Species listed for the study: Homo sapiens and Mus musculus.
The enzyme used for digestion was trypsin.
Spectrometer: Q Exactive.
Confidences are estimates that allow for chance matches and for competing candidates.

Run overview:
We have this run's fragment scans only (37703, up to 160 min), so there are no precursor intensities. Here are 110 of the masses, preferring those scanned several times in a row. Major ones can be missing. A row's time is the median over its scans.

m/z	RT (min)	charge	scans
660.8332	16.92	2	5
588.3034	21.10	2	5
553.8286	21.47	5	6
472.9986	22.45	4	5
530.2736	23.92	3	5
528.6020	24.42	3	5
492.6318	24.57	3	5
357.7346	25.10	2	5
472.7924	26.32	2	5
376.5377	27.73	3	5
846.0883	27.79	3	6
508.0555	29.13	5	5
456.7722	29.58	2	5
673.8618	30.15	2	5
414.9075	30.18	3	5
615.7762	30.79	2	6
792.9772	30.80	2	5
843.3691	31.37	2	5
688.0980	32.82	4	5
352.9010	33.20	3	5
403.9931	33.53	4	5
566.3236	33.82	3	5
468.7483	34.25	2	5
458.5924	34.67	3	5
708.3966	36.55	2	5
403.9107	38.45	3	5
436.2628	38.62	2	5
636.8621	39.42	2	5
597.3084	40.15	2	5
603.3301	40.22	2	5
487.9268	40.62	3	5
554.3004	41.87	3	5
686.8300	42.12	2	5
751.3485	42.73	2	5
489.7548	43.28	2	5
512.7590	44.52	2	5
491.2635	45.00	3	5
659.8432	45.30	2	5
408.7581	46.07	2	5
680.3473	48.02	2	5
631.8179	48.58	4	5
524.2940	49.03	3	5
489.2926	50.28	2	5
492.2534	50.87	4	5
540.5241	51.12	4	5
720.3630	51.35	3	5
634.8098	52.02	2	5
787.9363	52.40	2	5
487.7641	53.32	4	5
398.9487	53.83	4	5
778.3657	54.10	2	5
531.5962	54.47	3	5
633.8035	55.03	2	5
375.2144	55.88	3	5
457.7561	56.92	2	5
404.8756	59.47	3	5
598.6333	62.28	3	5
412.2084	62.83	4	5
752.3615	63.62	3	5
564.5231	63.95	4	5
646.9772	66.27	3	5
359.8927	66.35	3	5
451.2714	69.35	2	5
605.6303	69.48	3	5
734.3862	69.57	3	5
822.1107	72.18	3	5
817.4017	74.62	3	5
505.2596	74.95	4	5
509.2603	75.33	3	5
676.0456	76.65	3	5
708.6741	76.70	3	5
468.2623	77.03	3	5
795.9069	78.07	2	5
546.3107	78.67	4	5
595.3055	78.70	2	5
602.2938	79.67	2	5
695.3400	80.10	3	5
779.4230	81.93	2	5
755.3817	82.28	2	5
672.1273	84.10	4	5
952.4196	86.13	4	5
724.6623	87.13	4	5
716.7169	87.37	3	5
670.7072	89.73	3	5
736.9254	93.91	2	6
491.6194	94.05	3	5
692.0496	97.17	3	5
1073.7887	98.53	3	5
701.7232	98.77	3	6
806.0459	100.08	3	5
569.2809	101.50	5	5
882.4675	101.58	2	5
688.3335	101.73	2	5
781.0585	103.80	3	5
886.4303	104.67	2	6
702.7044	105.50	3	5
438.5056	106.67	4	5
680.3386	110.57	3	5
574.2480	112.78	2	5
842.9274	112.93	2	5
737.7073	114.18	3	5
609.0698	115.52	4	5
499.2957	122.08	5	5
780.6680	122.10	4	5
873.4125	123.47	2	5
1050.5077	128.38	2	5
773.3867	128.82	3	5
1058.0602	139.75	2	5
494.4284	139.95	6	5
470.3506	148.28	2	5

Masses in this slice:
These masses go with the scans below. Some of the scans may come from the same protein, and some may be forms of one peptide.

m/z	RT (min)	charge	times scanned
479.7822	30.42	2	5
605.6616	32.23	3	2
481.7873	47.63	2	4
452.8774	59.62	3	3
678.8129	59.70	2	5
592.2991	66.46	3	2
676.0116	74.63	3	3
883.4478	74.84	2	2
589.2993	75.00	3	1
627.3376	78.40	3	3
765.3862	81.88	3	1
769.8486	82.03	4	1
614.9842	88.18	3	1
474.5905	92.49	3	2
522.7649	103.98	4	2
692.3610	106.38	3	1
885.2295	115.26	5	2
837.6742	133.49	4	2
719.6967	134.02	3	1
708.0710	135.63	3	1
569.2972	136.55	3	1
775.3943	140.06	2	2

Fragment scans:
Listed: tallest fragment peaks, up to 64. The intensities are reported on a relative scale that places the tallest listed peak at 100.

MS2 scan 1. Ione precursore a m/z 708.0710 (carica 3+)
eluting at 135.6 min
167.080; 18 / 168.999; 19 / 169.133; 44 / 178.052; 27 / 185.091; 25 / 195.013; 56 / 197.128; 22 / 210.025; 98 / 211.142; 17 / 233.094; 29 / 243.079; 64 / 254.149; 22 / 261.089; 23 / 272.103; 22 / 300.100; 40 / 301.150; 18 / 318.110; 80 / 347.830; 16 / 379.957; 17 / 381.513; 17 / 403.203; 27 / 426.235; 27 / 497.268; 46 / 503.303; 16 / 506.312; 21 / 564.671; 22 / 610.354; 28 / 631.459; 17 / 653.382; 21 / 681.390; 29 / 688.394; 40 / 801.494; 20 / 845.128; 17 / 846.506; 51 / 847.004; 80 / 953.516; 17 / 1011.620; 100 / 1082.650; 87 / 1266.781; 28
Explained peaks:
688.394,y7
801.494,y8
1011.620,y10
506.312,y10²⁺
1082.650,y11
1266.781,y13
846.506,y18²⁺
261.089,b2
318.110,b3
301.150,y3-H2O
243.079,b2-H2O
300.100,b3-H2O
233.094,a2
169.133,int. PV-CO
197.128,int. PV
211.142,int. LP
254.149,int. PVG
426.235,int. PVGTA
497.268,int. PVGTAA
847.004,y18²⁺ 13C
Sequences that fit:
  EMGLPVGTAAIAPIIAAVKDGK | fairly high
From: Zinc phosphodiesterase ELAC protein 2 (ELAC2, Q9BQ52)

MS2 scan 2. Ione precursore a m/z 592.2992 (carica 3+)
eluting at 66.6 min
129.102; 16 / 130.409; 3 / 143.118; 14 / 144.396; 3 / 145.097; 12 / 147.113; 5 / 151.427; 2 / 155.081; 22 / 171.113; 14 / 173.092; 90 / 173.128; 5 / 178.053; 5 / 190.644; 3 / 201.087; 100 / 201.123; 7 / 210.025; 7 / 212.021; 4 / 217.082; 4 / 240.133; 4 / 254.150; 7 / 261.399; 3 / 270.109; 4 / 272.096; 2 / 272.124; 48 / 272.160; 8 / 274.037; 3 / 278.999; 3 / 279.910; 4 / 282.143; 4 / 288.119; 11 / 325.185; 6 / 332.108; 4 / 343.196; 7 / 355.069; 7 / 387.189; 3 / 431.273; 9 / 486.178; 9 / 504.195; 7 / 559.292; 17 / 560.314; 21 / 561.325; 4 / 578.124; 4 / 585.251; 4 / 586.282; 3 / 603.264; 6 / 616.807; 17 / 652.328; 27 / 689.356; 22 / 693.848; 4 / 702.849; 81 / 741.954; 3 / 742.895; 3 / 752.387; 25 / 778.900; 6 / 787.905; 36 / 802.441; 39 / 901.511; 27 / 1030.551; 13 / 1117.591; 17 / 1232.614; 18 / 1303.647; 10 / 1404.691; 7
Explained peaks:
147.113,y1
431.273,y3
560.314,y4
689.356,y5
802.441,y6
901.511,y7
1030.551,y8
1117.591,y9
559.292,y9²⁺
1232.614,y10
616.807,y10²⁺
1303.647,y11
652.328,y11²⁺
1404.691,y12
702.849,y12²⁺
752.387,y13²⁺
787.905,y14²⁺
201.087,b2
272.124,b3
129.102,y1-H2O
693.848,y12-H2O²⁺
778.900,y14-H2O²⁺
173.092,a2
143.118,int. AV-CO
171.113,int. AV
173.128,int. VT-CO
201.123,int. VT
217.082,int. SE
254.150,int. AVT-H2O
270.109,int. TAD-H2O
272.160,int. AVT
288.119,int. TAD
332.108,int. DSE
343.196,int. AVTA
387.189,int. VTAD
Sequences that fit:
  AEAVTADSEVLEERQK | high
From: Complex I assembly factor TIMMDC1, mitochondrial (TIMMDC1, Q9NPL8)

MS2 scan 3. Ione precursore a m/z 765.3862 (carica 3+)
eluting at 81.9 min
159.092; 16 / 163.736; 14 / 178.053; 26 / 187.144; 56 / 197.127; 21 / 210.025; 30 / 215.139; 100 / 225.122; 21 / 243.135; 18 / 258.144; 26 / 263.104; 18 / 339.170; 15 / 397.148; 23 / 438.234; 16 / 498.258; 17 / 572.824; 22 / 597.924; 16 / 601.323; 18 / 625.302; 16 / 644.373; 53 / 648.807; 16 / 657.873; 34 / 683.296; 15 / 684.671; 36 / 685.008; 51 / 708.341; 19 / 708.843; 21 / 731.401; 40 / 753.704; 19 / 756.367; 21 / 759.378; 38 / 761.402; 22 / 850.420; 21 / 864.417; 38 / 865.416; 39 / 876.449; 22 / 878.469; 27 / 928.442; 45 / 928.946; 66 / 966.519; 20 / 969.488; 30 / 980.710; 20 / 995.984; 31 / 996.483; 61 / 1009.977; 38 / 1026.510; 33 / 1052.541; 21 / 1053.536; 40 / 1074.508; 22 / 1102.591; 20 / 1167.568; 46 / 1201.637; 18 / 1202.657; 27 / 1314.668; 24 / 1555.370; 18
Explained peaks:
1102.591,y9
876.449,y14²⁺
969.488,y15²⁺
1026.510,y16²⁺
243.135,b2
996.483,b16²⁺
1074.508,b17²⁺
225.122,b2-H2O
339.170,b3-H2O
215.139,a2
759.378,precursor-H2O³⁺
159.092,imm W
Sequences that fit:
  ELNWDDYKKQEQLETARK | fairly high
From: Glycerol-3-phosphate dehydrogenase, mitochondrial (GPD2, P43304)
Apparently also in the isolation window: LTFDSSFSPNTGKK, charge 2, m/z 764.89; its peaks: y6 644.373, y7 731.401, y8 878.469, y10 1052.541, y11 1167.568

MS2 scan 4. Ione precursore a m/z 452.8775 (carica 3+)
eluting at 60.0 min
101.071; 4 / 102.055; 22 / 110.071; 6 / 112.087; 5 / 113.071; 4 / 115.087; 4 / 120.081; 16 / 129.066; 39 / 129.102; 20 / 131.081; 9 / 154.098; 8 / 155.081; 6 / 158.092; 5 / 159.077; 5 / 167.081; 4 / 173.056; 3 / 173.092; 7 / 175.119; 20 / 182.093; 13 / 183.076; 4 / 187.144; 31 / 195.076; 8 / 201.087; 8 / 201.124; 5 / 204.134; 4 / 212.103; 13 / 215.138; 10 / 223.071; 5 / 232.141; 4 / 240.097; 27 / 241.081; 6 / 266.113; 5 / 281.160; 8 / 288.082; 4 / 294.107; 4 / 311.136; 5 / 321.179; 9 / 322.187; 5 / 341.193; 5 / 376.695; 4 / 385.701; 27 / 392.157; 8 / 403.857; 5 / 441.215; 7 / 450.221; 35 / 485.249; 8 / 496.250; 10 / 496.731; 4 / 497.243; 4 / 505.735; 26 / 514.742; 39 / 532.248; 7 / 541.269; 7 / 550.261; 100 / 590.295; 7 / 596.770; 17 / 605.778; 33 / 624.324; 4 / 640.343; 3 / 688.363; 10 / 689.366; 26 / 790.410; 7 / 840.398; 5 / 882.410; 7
Explained peaks:
175.119,y1
322.187,y2
485.249,y3
321.179,y4²⁺
385.701,y5²⁺
450.221,y6²⁺
514.742,y7²⁺
550.261,y8²⁺
158.092,y1-NH3
624.324,y4-NH3
376.695,y5-H2O²⁺
882.410,y6-NH3
441.215,y6-H2O²⁺
505.735,y7-H2O²⁺
605.778,y9-NH3²⁺
240.097,b2-H2O
241.081,b2-NH3
311.136,b3-H2O
102.055,a1
173.092,int. AE-CO
183.076,int. AE-H2O
201.087,int. AE
101.071,imm Q
112.087,imm R-NH3
120.081,imm F
Sequences that fit:
  EQAEEERYFR | high
From: ATPase inhibitor, mitochondrial (ATP5IF1, Q9UII2)

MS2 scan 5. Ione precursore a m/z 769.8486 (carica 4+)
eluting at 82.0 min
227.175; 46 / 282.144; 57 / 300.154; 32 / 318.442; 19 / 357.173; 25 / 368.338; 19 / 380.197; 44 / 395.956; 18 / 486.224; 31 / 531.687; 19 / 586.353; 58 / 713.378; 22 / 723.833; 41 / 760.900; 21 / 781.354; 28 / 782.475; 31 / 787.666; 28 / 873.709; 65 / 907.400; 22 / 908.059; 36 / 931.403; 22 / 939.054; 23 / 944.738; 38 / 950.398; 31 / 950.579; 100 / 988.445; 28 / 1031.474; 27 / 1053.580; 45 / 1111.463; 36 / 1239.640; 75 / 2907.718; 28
Explained peaks:
380.197,y7²⁺
723.833,y14²⁺
781.354,y15²⁺
931.403,y19²⁺
1031.474,y21²⁺
1111.463,y22²⁺
873.709,y25³⁺
907.400,y26³⁺
950.398,y27³⁺
227.175,b2
Sequences that fit:
  LLETPYHC(cam)EAGAATDAEATEADGADGRQR at M+1 | fairly high
From: Protein adenylyltransferase SelO, mitochondrial (SELENOO, Q9BVL4)

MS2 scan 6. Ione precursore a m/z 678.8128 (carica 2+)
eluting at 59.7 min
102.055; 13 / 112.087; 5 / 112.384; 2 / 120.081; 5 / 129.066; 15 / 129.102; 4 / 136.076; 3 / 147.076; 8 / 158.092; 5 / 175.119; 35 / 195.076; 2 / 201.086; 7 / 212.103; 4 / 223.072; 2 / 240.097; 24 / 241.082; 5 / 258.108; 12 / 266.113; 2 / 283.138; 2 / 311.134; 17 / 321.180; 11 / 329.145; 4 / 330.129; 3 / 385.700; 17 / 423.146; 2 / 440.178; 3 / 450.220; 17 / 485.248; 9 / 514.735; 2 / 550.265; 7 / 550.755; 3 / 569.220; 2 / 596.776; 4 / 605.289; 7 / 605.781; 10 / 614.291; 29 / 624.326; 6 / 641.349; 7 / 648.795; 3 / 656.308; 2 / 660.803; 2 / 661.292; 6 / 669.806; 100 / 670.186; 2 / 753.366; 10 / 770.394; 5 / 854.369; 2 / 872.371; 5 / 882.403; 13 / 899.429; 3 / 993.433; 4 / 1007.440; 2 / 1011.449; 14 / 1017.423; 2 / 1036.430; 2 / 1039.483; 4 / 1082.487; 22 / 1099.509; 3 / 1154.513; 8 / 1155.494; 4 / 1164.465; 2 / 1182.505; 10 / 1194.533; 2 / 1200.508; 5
The same neutral mass as scan 4, in a different charge state and at about the same time. Shared peaks include that scan's y1, y3, y5²⁺, y6²⁺, y7²⁺ and y8²⁺.
Explained peaks:
175.119,y1
485.248,y3
641.349,y4
770.394,y5
385.700,y5²⁺
899.429,y6
450.220,y6²⁺
514.735,y7²⁺
1099.509,y8
550.265,y8²⁺
614.291,y9²⁺
258.108,b2
329.145,b3
872.371,b7
1182.505,b9
158.092,y1-NH3
624.326,y4-NH3
753.366,y5-NH3
882.403,y6-NH3
1011.449,y7-NH3
1082.487,y8-NH3
605.289,y9-H2O²⁺
605.781,y9-NH3²⁺
240.097,b2-H2O
241.082,b2-NH3
311.134,b3-H2O
440.178,b4-H2O
569.220,b5-H2O
854.369,b7-H2O
1017.423,b8-H2O
102.055,a1
1154.513,a9
669.806,precursor-H2O²⁺
201.086,int. AE
330.129,int. AEE
112.087,imm R-NH3
120.081,imm F
136.076,imm Y
Sequences that fit:
  EQAEEERYFR | high
From: ATPase inhibitor, mitochondrial (ATP5IF1, Q9UII2)

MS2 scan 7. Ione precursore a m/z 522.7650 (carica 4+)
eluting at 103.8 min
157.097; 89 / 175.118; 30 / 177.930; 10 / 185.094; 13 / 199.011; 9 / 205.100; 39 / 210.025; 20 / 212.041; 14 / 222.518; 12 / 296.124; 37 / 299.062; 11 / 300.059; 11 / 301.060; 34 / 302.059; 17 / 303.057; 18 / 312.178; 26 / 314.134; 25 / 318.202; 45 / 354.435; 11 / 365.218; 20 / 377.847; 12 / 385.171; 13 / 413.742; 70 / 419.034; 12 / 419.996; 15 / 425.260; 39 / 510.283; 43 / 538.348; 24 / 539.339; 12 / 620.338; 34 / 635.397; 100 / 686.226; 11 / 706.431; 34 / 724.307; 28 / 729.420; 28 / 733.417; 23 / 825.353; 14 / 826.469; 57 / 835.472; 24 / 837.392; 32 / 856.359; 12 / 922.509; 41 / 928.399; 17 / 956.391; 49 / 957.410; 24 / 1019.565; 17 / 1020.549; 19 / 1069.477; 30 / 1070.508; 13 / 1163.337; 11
Explained peaks:
175.118,y1
312.178,y2
425.260,y3
538.348,y4
635.397,y5
318.202,y5²⁺
706.431,y6
835.472,y7
922.509,y8
1019.565,y9
510.283,y9²⁺
724.307,b6
825.353,b7
956.391,b8
1069.477,b9
205.100,a2
928.399,a8
296.124,int. PSE-H2O
314.134,int. PSE
385.171,int. PSEA
Sequences that fit:
  TMDYRGTMIPSEAPLLHR | high
From: Large ribosomal subunit protein uL24m (MRPL24, Q96A35)

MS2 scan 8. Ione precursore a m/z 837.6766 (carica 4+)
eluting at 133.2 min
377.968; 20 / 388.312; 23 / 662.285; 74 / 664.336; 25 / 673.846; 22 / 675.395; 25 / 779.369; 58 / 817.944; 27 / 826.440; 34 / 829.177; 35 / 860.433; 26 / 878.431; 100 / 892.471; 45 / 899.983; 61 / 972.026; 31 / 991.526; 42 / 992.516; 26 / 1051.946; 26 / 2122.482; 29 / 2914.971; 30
Explained peaks: nothing assigned
Sequences that fit: unassigned

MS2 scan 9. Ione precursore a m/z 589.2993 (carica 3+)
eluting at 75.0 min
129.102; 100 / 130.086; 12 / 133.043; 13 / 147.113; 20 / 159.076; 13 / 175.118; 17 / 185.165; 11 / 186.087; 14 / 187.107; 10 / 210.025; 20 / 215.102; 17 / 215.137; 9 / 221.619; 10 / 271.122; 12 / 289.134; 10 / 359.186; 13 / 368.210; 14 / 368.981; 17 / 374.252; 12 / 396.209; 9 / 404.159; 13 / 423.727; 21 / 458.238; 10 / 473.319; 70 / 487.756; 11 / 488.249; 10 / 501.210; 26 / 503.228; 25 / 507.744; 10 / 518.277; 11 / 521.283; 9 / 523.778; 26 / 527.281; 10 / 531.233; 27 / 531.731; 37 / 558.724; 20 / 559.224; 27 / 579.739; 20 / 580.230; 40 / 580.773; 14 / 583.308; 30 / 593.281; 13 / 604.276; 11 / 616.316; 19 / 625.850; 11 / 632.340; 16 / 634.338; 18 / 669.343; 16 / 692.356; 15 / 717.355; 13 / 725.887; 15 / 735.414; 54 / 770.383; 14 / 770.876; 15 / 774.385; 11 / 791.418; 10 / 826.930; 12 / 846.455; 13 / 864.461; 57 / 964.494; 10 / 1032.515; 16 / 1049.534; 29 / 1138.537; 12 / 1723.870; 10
Explained peaks:
147.113,y1
374.252,y3
473.319,y4
735.414,y6
368.210,y6²⁺
864.461,y7
1049.534,y9
632.340,y11²⁺
289.134,b2
404.159,b3
503.228,b4
616.316,b5
717.355,b6
359.186,b6²⁺
774.385,b7
129.102,y1-H2O
130.086,y1-NH3
846.455,y7-H2O
423.727,y7-H2O²⁺
487.756,y8-H2O²⁺
488.249,y8-NH3²⁺
1032.515,y9-NH3
271.122,b2-H2O
580.773,b10-H2O²⁺
133.043,a1
583.308,precursor-H2O³⁺
159.076,int. TG
186.087,int. GQ
187.107,int. DV-CO
215.102,int. DV
215.137,int. LT
Sequences that fit:
  C(cam)KDVLTGQEFDVRAK | high
From: Glycerol-3-phosphate dehydrogenase, mitochondrial (GPD2, P43304)

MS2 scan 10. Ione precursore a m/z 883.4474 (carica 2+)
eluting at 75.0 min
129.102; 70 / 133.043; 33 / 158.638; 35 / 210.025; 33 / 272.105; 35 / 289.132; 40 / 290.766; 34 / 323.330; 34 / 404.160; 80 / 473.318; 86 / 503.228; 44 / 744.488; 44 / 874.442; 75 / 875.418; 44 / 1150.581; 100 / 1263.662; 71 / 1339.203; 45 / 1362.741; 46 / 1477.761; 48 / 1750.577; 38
The same neutral mass as scan 9, in a different charge state and at about the same time. Recurring here: that scan's b2, b3, b4 and y4.
Explained peaks:
473.318,y4
1150.581,y10
1263.662,y11
1362.741,y12
1477.761,y13
289.132,b2
404.160,b3
503.228,b4
129.102,y1-H2O
272.105,b2-NH3
133.043,a1
874.442,precursor-H2O²⁺
Sequences that fit:
  C(cam)KDVLTGQEFDVRAK | fairly high
From: Glycerol-3-phosphate dehydrogenase, mitochondrial (GPD2, P43304)

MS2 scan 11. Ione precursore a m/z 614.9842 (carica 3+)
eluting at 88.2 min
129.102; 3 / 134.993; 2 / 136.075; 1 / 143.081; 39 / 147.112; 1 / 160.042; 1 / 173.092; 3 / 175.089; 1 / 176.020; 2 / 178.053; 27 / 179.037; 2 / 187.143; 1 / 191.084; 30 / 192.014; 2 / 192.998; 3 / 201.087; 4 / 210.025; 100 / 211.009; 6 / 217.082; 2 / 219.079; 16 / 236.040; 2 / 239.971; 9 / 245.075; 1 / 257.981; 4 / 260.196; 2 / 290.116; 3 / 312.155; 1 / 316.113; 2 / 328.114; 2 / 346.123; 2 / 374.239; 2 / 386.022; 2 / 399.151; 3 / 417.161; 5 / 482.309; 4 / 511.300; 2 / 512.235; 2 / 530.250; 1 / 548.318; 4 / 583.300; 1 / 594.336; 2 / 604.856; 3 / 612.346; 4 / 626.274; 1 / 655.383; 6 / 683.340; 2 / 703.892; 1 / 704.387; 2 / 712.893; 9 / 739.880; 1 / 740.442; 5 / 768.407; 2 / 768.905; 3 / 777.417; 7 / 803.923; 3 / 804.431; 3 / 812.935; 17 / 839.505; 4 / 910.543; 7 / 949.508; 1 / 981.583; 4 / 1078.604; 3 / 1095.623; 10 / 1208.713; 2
Explained peaks:
147.112,y1
260.196,y2
374.239,y3
511.300,y4
612.346,y5
740.442,y6
839.505,y7
910.543,y8
981.583,y9
1095.623,y10
548.318,y10²⁺
1208.713,y11
604.856,y11²⁺
655.383,y12²⁺
712.893,y13²⁺
777.417,y14²⁺
812.935,y15²⁺
219.079,b2
290.116,b3
129.102,y1-H2O
594.336,y5-H2O
1078.604,y10-NH3
703.892,y13-H2O²⁺
704.387,y13-NH3²⁺
768.407,y14-H2O²⁺
768.905,y14-NH3²⁺
803.923,y15-H2O²⁺
804.431,y15-NH3²⁺
191.084,a2
316.113,int. AED
328.114,int. EDT-H2O
346.123,int. EDT
417.161,int. AEDT
Sequences that fit:
  SMAEDTINAAVKTHNLK | high
From: Glycerol-3-phosphate dehydrogenase, mitochondrial (GPD2, P43304)

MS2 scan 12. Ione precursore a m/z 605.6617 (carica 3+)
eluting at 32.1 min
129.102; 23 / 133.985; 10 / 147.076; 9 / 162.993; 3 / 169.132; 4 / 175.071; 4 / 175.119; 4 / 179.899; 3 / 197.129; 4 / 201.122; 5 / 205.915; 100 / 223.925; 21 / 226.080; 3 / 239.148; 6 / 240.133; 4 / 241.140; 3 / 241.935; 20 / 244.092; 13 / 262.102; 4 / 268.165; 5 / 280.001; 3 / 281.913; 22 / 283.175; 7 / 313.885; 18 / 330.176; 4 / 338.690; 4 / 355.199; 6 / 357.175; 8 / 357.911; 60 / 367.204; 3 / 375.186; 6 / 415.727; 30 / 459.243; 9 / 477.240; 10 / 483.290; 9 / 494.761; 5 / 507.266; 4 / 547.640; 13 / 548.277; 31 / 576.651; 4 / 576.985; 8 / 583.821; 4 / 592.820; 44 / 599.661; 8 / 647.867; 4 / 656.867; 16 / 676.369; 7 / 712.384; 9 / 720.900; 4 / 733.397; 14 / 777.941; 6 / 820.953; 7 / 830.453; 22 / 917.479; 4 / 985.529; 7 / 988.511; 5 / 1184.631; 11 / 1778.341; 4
Explained peaks:
175.119,y1
477.240,y4
548.277,y5
676.369,y6
338.690,y6²⁺
733.397,y7
367.204,y7²⁺
830.453,y8
415.727,y8²⁺
917.479,y9
459.243,y9²⁺
988.511,y10
494.761,y10²⁺
1184.631,y12
592.820,y12²⁺
656.867,y13²⁺
720.900,y14²⁺
820.953,y16²⁺
547.640,y16³⁺
576.651,y17³⁺
175.071,b2
262.102,b3
375.186,b4
985.529,b10
330.176,y6-NH3²⁺
583.821,y12-H2O²⁺
647.867,y13-H2O²⁺
712.384,y14-NH3²⁺
244.092,b3-H2O
357.175,b4-H2O
147.076,a2
599.661,precursor-H2O³⁺
169.132,int. PV-CO
197.129,int. PV
201.122,int. SL
268.165,int. PVA
283.175,int. PGK
355.199,int. PVAS
Sequences that fit:
  SSSLQKPVASPGKASSQR | high
From: Complex I intermediate-associated protein 30, mitochondrial (NDUFAF1, Q9Y375)

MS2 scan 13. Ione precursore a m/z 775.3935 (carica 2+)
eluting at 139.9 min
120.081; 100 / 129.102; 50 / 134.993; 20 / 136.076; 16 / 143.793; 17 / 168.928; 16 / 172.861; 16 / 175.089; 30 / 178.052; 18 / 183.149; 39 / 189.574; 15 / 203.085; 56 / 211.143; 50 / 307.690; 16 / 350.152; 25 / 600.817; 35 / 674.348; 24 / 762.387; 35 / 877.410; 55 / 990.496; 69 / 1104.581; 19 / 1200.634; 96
Explained peaks:
762.387,y6
877.410,y7
990.496,y8
1200.634,y10
600.817,y10²⁺
674.348,y11²⁺
203.085,b2
350.152,b3
175.089,a2
183.149,int. PL-CO
211.143,int. PL
120.081,imm F
Sequences that fit:
  MAFPLLDMVDLER | fairly high
From: Haloacid dehalogenase-like hydrolase domain-containing 5 (HDHD5, Q9BXW7)

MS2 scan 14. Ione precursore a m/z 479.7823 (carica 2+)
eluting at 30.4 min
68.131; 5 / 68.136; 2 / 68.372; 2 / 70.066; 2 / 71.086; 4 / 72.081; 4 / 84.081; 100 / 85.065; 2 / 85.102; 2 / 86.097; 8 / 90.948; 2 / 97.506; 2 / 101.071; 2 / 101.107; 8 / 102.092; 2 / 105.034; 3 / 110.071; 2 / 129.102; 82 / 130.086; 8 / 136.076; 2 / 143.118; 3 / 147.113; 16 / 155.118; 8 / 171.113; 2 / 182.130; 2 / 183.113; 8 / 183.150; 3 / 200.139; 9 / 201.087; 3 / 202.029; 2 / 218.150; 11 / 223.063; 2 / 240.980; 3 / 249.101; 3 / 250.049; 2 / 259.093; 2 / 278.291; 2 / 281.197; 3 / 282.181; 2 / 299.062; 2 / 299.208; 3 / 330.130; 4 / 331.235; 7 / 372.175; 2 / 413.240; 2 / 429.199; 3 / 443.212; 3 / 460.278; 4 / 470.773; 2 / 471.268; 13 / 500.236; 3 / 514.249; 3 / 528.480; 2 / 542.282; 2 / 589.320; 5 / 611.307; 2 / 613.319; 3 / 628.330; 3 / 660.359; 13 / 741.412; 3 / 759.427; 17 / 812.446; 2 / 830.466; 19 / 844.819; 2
Explained peaks:
147.113,y1
218.150,y2
331.235,y3
460.278,y4
589.320,y5
660.359,y6
759.427,y7
830.466,y8
200.139,b2
299.208,b3
628.330,b6
741.412,b7
812.446,b8
129.102,y1-H2O
130.086,y1-NH3
182.130,b2-H2O
183.113,b2-NH3
281.197,b3-H2O
282.181,b3-NH3
611.307,b6-NH3
101.107,a1
470.773,precursor-H2O²⁺
471.268,precursor-NH3²⁺
330.130,int. AEE
372.175,int. EEL
429.199,int. VAEE
443.212,int. AEEL
72.081,imm V
84.081,imm K-NH3
86.097,imm L/I
Sequences that fit:
  KAVAEELAK | high
From: FAST kinase domain-containing protein 4 (TBRG4, Q969Z0)

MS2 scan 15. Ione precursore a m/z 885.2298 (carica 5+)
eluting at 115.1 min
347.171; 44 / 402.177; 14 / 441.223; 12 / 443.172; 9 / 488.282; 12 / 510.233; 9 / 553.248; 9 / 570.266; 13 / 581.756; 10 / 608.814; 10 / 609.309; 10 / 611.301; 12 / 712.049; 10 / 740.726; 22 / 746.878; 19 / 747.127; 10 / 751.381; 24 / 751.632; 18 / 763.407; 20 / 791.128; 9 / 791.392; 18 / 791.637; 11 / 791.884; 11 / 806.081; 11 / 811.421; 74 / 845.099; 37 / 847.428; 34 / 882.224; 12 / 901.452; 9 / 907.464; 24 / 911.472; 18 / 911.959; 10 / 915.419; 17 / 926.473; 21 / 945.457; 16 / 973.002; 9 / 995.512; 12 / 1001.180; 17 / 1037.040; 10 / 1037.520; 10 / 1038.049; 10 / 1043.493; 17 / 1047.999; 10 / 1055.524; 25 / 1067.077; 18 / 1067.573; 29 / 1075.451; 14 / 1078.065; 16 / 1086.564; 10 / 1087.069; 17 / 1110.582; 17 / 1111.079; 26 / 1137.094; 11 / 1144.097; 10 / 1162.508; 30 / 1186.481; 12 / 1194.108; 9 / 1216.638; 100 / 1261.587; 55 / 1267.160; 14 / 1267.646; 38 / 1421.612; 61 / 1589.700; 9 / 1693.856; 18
Explained peaks:
488.282,y4
763.407,y6
926.473,y7
1055.524,y8
1693.856,y15
847.428,y15²⁺
911.472,y16²⁺
1067.077,y19²⁺
1110.582,y20²⁺
740.726,y20³⁺
1216.638,y22²⁺
811.421,y22³⁺
1267.160,y23²⁺
845.099,y23³⁺
1001.180,y27³⁺
347.171,b3
510.233,b4
609.309,b5
1162.508,b10
581.756,b10²⁺
1261.587,b11
1421.612,b12
1589.700,b14
1037.520,y8-H2O
746.878,y13-NH3²⁺
402.177,int. NWT
443.172,int. C(cam)PAN
570.266,int. PANWT
611.301,int. PDSPTI
1067.573,y19²⁺ 13C
1111.079,y20²⁺ 13C
Sequences that fit:
  AFQYVETHGEVC(cam)PANWTPDSPTIKPSPAASKEYFQKVNQ | fairly high
From: Thioredoxin-dependent peroxide reductase, mitochondrial (PRDX3, P30048)

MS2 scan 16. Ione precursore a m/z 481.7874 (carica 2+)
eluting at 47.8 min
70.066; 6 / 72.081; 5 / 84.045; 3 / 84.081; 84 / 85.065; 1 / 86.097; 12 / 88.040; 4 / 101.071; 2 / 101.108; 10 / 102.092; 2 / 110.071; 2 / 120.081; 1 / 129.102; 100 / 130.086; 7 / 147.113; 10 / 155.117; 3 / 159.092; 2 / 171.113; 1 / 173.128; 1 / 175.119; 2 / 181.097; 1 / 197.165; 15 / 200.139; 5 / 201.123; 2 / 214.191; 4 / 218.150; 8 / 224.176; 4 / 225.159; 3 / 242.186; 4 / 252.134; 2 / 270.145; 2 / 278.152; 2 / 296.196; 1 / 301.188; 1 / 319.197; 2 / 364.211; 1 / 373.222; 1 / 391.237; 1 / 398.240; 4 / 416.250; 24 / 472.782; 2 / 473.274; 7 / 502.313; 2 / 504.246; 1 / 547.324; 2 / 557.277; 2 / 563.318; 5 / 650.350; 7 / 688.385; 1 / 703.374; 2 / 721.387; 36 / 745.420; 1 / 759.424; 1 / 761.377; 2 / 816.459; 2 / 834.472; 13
Explained peaks:
147.113,y1
218.150,y2
319.197,y3
416.250,y4
563.318,y5
650.350,y6
721.387,y7
834.472,y8
242.186,b2
547.324,b5
745.420,b7
816.459,b8
129.102,y1-H2O
130.086,y1-NH3
200.139,y2-H2O
201.123,y2-NH3
301.188,y3-H2O
398.240,y4-H2O
703.374,y7-H2O
224.176,b2-H2O
225.159,b2-NH3
296.196,b3-NH3
364.211,b7-H2O²⁺
101.108,a1
214.191,a2
472.782,precursor-H2O²⁺
473.274,precursor-NH3²⁺
252.134,int. PTA-H2O
270.145,int. PTA
70.066,imm P
84.081,imm K-NH3
86.097,imm L/I
120.081,imm F
Sequences that fit:
  KIASFPTAK | high
From: G-rich sequence factor 1 (GRSF1, Q12849)

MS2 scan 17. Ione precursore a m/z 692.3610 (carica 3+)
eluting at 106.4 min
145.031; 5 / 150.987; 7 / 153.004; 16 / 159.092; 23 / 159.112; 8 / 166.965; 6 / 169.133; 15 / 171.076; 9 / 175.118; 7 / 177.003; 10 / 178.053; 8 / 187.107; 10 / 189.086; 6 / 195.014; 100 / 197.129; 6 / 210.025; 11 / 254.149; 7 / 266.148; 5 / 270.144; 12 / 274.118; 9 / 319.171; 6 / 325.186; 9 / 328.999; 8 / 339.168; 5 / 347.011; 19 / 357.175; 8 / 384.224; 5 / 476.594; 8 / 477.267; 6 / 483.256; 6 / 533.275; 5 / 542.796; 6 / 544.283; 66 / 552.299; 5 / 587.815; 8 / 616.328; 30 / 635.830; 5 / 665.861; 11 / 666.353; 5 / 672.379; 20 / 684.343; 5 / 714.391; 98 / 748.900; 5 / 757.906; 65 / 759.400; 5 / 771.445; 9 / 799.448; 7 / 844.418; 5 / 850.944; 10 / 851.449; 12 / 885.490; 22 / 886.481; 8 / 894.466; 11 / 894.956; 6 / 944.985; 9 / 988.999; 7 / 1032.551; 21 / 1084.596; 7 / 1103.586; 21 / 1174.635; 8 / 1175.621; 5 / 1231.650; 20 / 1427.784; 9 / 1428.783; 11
Explained peaks:
175.118,y1
319.171,y3
544.283,y5
672.379,y6
771.445,y7
885.490,y8
1032.551,y9
1103.586,y10
552.299,y10²⁺
1174.635,y11
587.815,y11²⁺
1231.650,y12
616.328,y12²⁺
665.861,y13²⁺
1427.784,y14
714.391,y14²⁺
757.906,y15²⁺
850.944,y16²⁺
894.466,y17²⁺
944.985,y18²⁺
187.107,b2
844.418,b8
748.900,y15-H2O²⁺
270.144,b3-H2O
357.175,b4-H2O
159.112,a2
169.133,int. PV-CO
171.076,int. ST-H2O
189.086,int. ST
197.129,int. PV
254.149,int. PVG
274.118,int. SW
325.186,int. PVGA
159.092,imm W
851.449,y16²⁺ 13C
1428.783,y14 13C
Sequences that fit:
  VSTSWSPVGAAFNVKPQGSR | high
From: Mitochondrial intermediate peptidase (MIPEP, Q99797)

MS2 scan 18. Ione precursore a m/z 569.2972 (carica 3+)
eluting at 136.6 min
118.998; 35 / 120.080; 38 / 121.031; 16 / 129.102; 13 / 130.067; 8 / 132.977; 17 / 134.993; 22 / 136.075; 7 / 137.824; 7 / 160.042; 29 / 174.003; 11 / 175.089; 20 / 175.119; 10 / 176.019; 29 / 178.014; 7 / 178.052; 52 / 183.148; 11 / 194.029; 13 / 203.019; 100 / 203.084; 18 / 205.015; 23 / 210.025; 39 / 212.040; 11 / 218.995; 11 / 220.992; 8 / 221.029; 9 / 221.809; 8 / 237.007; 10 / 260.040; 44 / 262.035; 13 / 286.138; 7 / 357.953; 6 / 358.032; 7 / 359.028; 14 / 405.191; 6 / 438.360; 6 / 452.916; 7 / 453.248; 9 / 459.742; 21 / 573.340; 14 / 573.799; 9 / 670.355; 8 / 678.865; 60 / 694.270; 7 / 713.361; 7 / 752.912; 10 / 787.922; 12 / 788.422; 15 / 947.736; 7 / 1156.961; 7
Explained peaks:
175.119,y1
573.340,y4
459.742,y7²⁺
573.799,y9²⁺
678.865,y11²⁺
452.916,y11³⁺
787.922,y13²⁺
203.084,b2
670.355,y5-H2O
175.089,a2
120.080,imm F
453.248,y11³⁺ 13C
788.422,y13²⁺ 13C
Sequences that fit:
  MAFPLLDMVDLERR | high
From: Haloacid dehalogenase-like hydrolase domain-containing 5 (HDHD5, Q9BXW7)

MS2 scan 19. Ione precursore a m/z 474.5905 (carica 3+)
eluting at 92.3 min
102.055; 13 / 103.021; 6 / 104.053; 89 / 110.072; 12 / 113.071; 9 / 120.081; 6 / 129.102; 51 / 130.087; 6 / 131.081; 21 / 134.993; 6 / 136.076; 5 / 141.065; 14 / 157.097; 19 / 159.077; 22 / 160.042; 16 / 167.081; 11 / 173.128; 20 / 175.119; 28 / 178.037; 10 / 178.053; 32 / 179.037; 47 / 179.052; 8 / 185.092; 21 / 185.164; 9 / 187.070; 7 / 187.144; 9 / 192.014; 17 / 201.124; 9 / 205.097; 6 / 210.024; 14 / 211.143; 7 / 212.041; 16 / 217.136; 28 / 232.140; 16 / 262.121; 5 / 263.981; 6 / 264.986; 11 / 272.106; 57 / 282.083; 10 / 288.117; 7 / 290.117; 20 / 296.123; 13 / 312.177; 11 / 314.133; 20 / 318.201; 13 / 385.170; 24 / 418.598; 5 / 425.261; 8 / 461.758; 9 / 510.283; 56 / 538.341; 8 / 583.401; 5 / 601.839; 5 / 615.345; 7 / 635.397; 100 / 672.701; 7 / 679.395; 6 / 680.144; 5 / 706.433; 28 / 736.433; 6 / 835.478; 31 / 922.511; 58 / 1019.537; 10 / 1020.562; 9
Relative to scan 7, the neutral mass is about 666.28 Da lighter. Recurring here: that scan's y3, y4, y5, y5²⁺, y6, y7, y8 and y9²⁺. Shifted by that mass: that scan's b7 to 159.077 (b2 here), b8 to 290.117 (b3 here).
Explained peaks:
175.119,y1
312.177,y2
425.261,y3
538.341,y4
635.397,y5
318.201,y5²⁺
706.433,y6
835.478,y7
922.511,y8
461.758,y8²⁺
510.283,y9²⁺
159.077,b2
290.117,b3
141.065,b2-H2O
272.106,b3-H2O
131.081,a2
262.121,a3
157.097,int. PS-CO
167.081,int. PS-H2O
185.092,int. PS
211.143,int. IP
288.117,int. SEA
296.123,int. PSE-H2O
314.133,int. PSE
385.170,int. PSEA
102.055,imm E
104.053,imm M
110.072,imm H
Sequences that fit:
  GTMIPSEAPLLHR | high
From: Large ribosomal subunit protein uL24m (MRPL24, Q96A35)

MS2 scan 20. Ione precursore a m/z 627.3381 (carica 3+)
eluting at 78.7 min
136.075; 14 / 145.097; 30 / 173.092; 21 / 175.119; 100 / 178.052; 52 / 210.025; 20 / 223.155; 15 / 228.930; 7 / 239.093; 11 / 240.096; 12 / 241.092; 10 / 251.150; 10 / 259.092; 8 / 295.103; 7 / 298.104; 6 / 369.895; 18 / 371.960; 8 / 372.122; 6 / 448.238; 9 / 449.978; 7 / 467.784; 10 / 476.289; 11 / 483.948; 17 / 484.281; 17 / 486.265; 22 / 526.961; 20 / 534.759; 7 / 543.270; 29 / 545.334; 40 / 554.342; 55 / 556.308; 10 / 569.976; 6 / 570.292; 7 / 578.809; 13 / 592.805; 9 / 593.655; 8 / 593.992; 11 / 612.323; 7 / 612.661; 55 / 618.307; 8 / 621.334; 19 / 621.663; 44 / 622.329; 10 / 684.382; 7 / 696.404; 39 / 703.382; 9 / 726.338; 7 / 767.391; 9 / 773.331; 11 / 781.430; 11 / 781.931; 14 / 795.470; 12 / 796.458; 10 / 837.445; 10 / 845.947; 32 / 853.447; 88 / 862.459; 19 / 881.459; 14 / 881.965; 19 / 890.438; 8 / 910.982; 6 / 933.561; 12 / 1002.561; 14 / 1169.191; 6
Explained peaks:
175.119,y1
486.265,y4
696.404,y6
795.470,y7
476.289,y8²⁺
554.342,y9²⁺
526.961,y13³⁺
569.976,y14³⁺
593.655,y15³⁺
173.092,b2
773.331,b7
543.270,b9²⁺
592.805,b10²⁺
853.447,b15²⁺
933.561,y8-H2O
545.334,y9-H2O²⁺
781.430,y13-NH3²⁺
845.947,y14-NH3²⁺
881.459,y15-NH3²⁺
534.759,b9-NH3²⁺
145.097,a2
621.334,precursor-H2O³⁺
621.663,precursor-NH3³⁺
259.092,int. EE
593.992,y15³⁺ 13C
781.931,y13-NH3²⁺ 13C
881.965,y15-NH3²⁺ 13C
Sequences that fit:
  TAEENLDRRVPIPVDR | fairly high
From: Glycerol-3-phosphate dehydrogenase, mitochondrial (GPD2, P43304)

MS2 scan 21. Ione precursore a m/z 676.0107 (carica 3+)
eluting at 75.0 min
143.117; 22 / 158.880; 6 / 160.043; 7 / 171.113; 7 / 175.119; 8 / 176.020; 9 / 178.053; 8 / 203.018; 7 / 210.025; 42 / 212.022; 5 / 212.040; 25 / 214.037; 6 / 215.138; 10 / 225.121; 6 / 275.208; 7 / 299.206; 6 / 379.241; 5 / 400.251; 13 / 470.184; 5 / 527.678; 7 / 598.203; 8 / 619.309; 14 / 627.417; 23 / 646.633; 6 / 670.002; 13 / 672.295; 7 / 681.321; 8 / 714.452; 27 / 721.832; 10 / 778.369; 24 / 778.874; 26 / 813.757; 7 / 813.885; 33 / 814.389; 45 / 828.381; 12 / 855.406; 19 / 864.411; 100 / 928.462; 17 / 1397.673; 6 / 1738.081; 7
Explained peaks:
175.119,y1
681.321,y7
828.381,y8
672.295,y12²⁺
721.832,y13²⁺
778.369,y14²⁺
813.885,y15²⁺
864.411,y16²⁺
928.462,y17²⁺
619.309,y17³⁺
171.113,b2
299.206,b3
400.251,b4
855.406,y16-H2O²⁺
143.117,a2
670.002,precursor-H2O³⁺
778.874,y14²⁺ 13C
814.389,y15²⁺ 13C
Sequences that fit:
  GLKTALVERDDFSSGTSSR | high
From: Glycerol-3-phosphate dehydrogenase, mitochondrial (GPD2, P43304)

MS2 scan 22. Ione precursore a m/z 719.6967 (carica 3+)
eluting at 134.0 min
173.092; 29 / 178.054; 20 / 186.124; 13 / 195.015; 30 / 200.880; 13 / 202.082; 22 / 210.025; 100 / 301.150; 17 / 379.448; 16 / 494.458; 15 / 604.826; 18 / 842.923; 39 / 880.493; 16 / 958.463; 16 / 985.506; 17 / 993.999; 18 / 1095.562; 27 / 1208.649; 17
Explained peaks:
1095.562,y9
1208.649,y10
604.826,y10²⁺
842.923,y14²⁺
173.092,b2
301.150,int. SNV
Sequences that fit:
  TASNVEEAFINTAKEIYEK | fairly high
From: Ras-related protein Rab-2A (RAB2A, P61019)

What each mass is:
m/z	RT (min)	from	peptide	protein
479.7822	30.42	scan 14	KAVAEELAK	TBRG4
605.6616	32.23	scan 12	SSSLQKPVASPGKASSQR	NDUFAF1
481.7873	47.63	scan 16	KIASFPTAK	GRSF1
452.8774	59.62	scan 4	EQAEEERYFR	ATP5IF1
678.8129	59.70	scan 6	EQAEEERYFR	ATP5IF1
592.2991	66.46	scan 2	AEAVTADSEVLEERQK	TIMMDC1
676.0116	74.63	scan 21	GLKTALVERDDFSSGTSSR	GPD2
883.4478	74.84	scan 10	C(cam)KDVLTGQEFDVRAK	GPD2
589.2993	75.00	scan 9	C(cam)KDVLTGQEFDVRAK	GPD2
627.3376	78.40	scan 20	TAEENLDRRVPIPVDR	GPD2
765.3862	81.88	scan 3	ELNWDDYKKQEQLETARK	GPD2
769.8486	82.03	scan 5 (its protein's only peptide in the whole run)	LLETPYHC(cam)EAGAATDAEATEADGADGRQR at M+1	SELENOO (rests on one peptide)
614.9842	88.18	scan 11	SMAEDTINAAVKTHNLK	GPD2
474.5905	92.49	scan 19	GTMIPSEAPLLHR	MRPL24
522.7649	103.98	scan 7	TMDYRGTMIPSEAPLLHR	MRPL24
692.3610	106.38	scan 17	VSTSWSPVGAAFNVKPQGSR	MIPEP
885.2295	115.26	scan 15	AFQYVETHGEVC(cam)PANWTPDSPTIKPSPAASKEYFQKVNQ	PRDX3
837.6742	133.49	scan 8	no label	-
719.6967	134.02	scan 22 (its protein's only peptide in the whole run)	TASNVEEAFINTAKEIYEK	RAB2A (rests on one peptide)
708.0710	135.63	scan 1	EMGLPVGTAAIAPIIAAVKDGK	ELAC2
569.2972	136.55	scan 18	MAFPLLDMVDLERR	HDHD5
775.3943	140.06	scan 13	MAFPLLDMVDLER	HDHD5

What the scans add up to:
- Scans 3, 9, 10, 11, 20 and 21: 5 peptides of Glycerol-3-phosphate dehydrogenase, mitochondrial (GPD2, P43304). These scans cover residues 92-110, 270-284, 442-458, 580-597 and 707-722 of its 727 residues.
- Scans 7 and 19: 2 peptides of Large ribosomal subunit protein uL24m (MRPL24, Q96A35). These scans cover residues 101-118 of its 216 residues.
- Scans 13 and 18: 2 peptides of Haloacid dehalogenase-like hydrolase domain-containing 5 (HDHD5, Q9BXW7). These scans cover residues 162-175 of its 423 residues.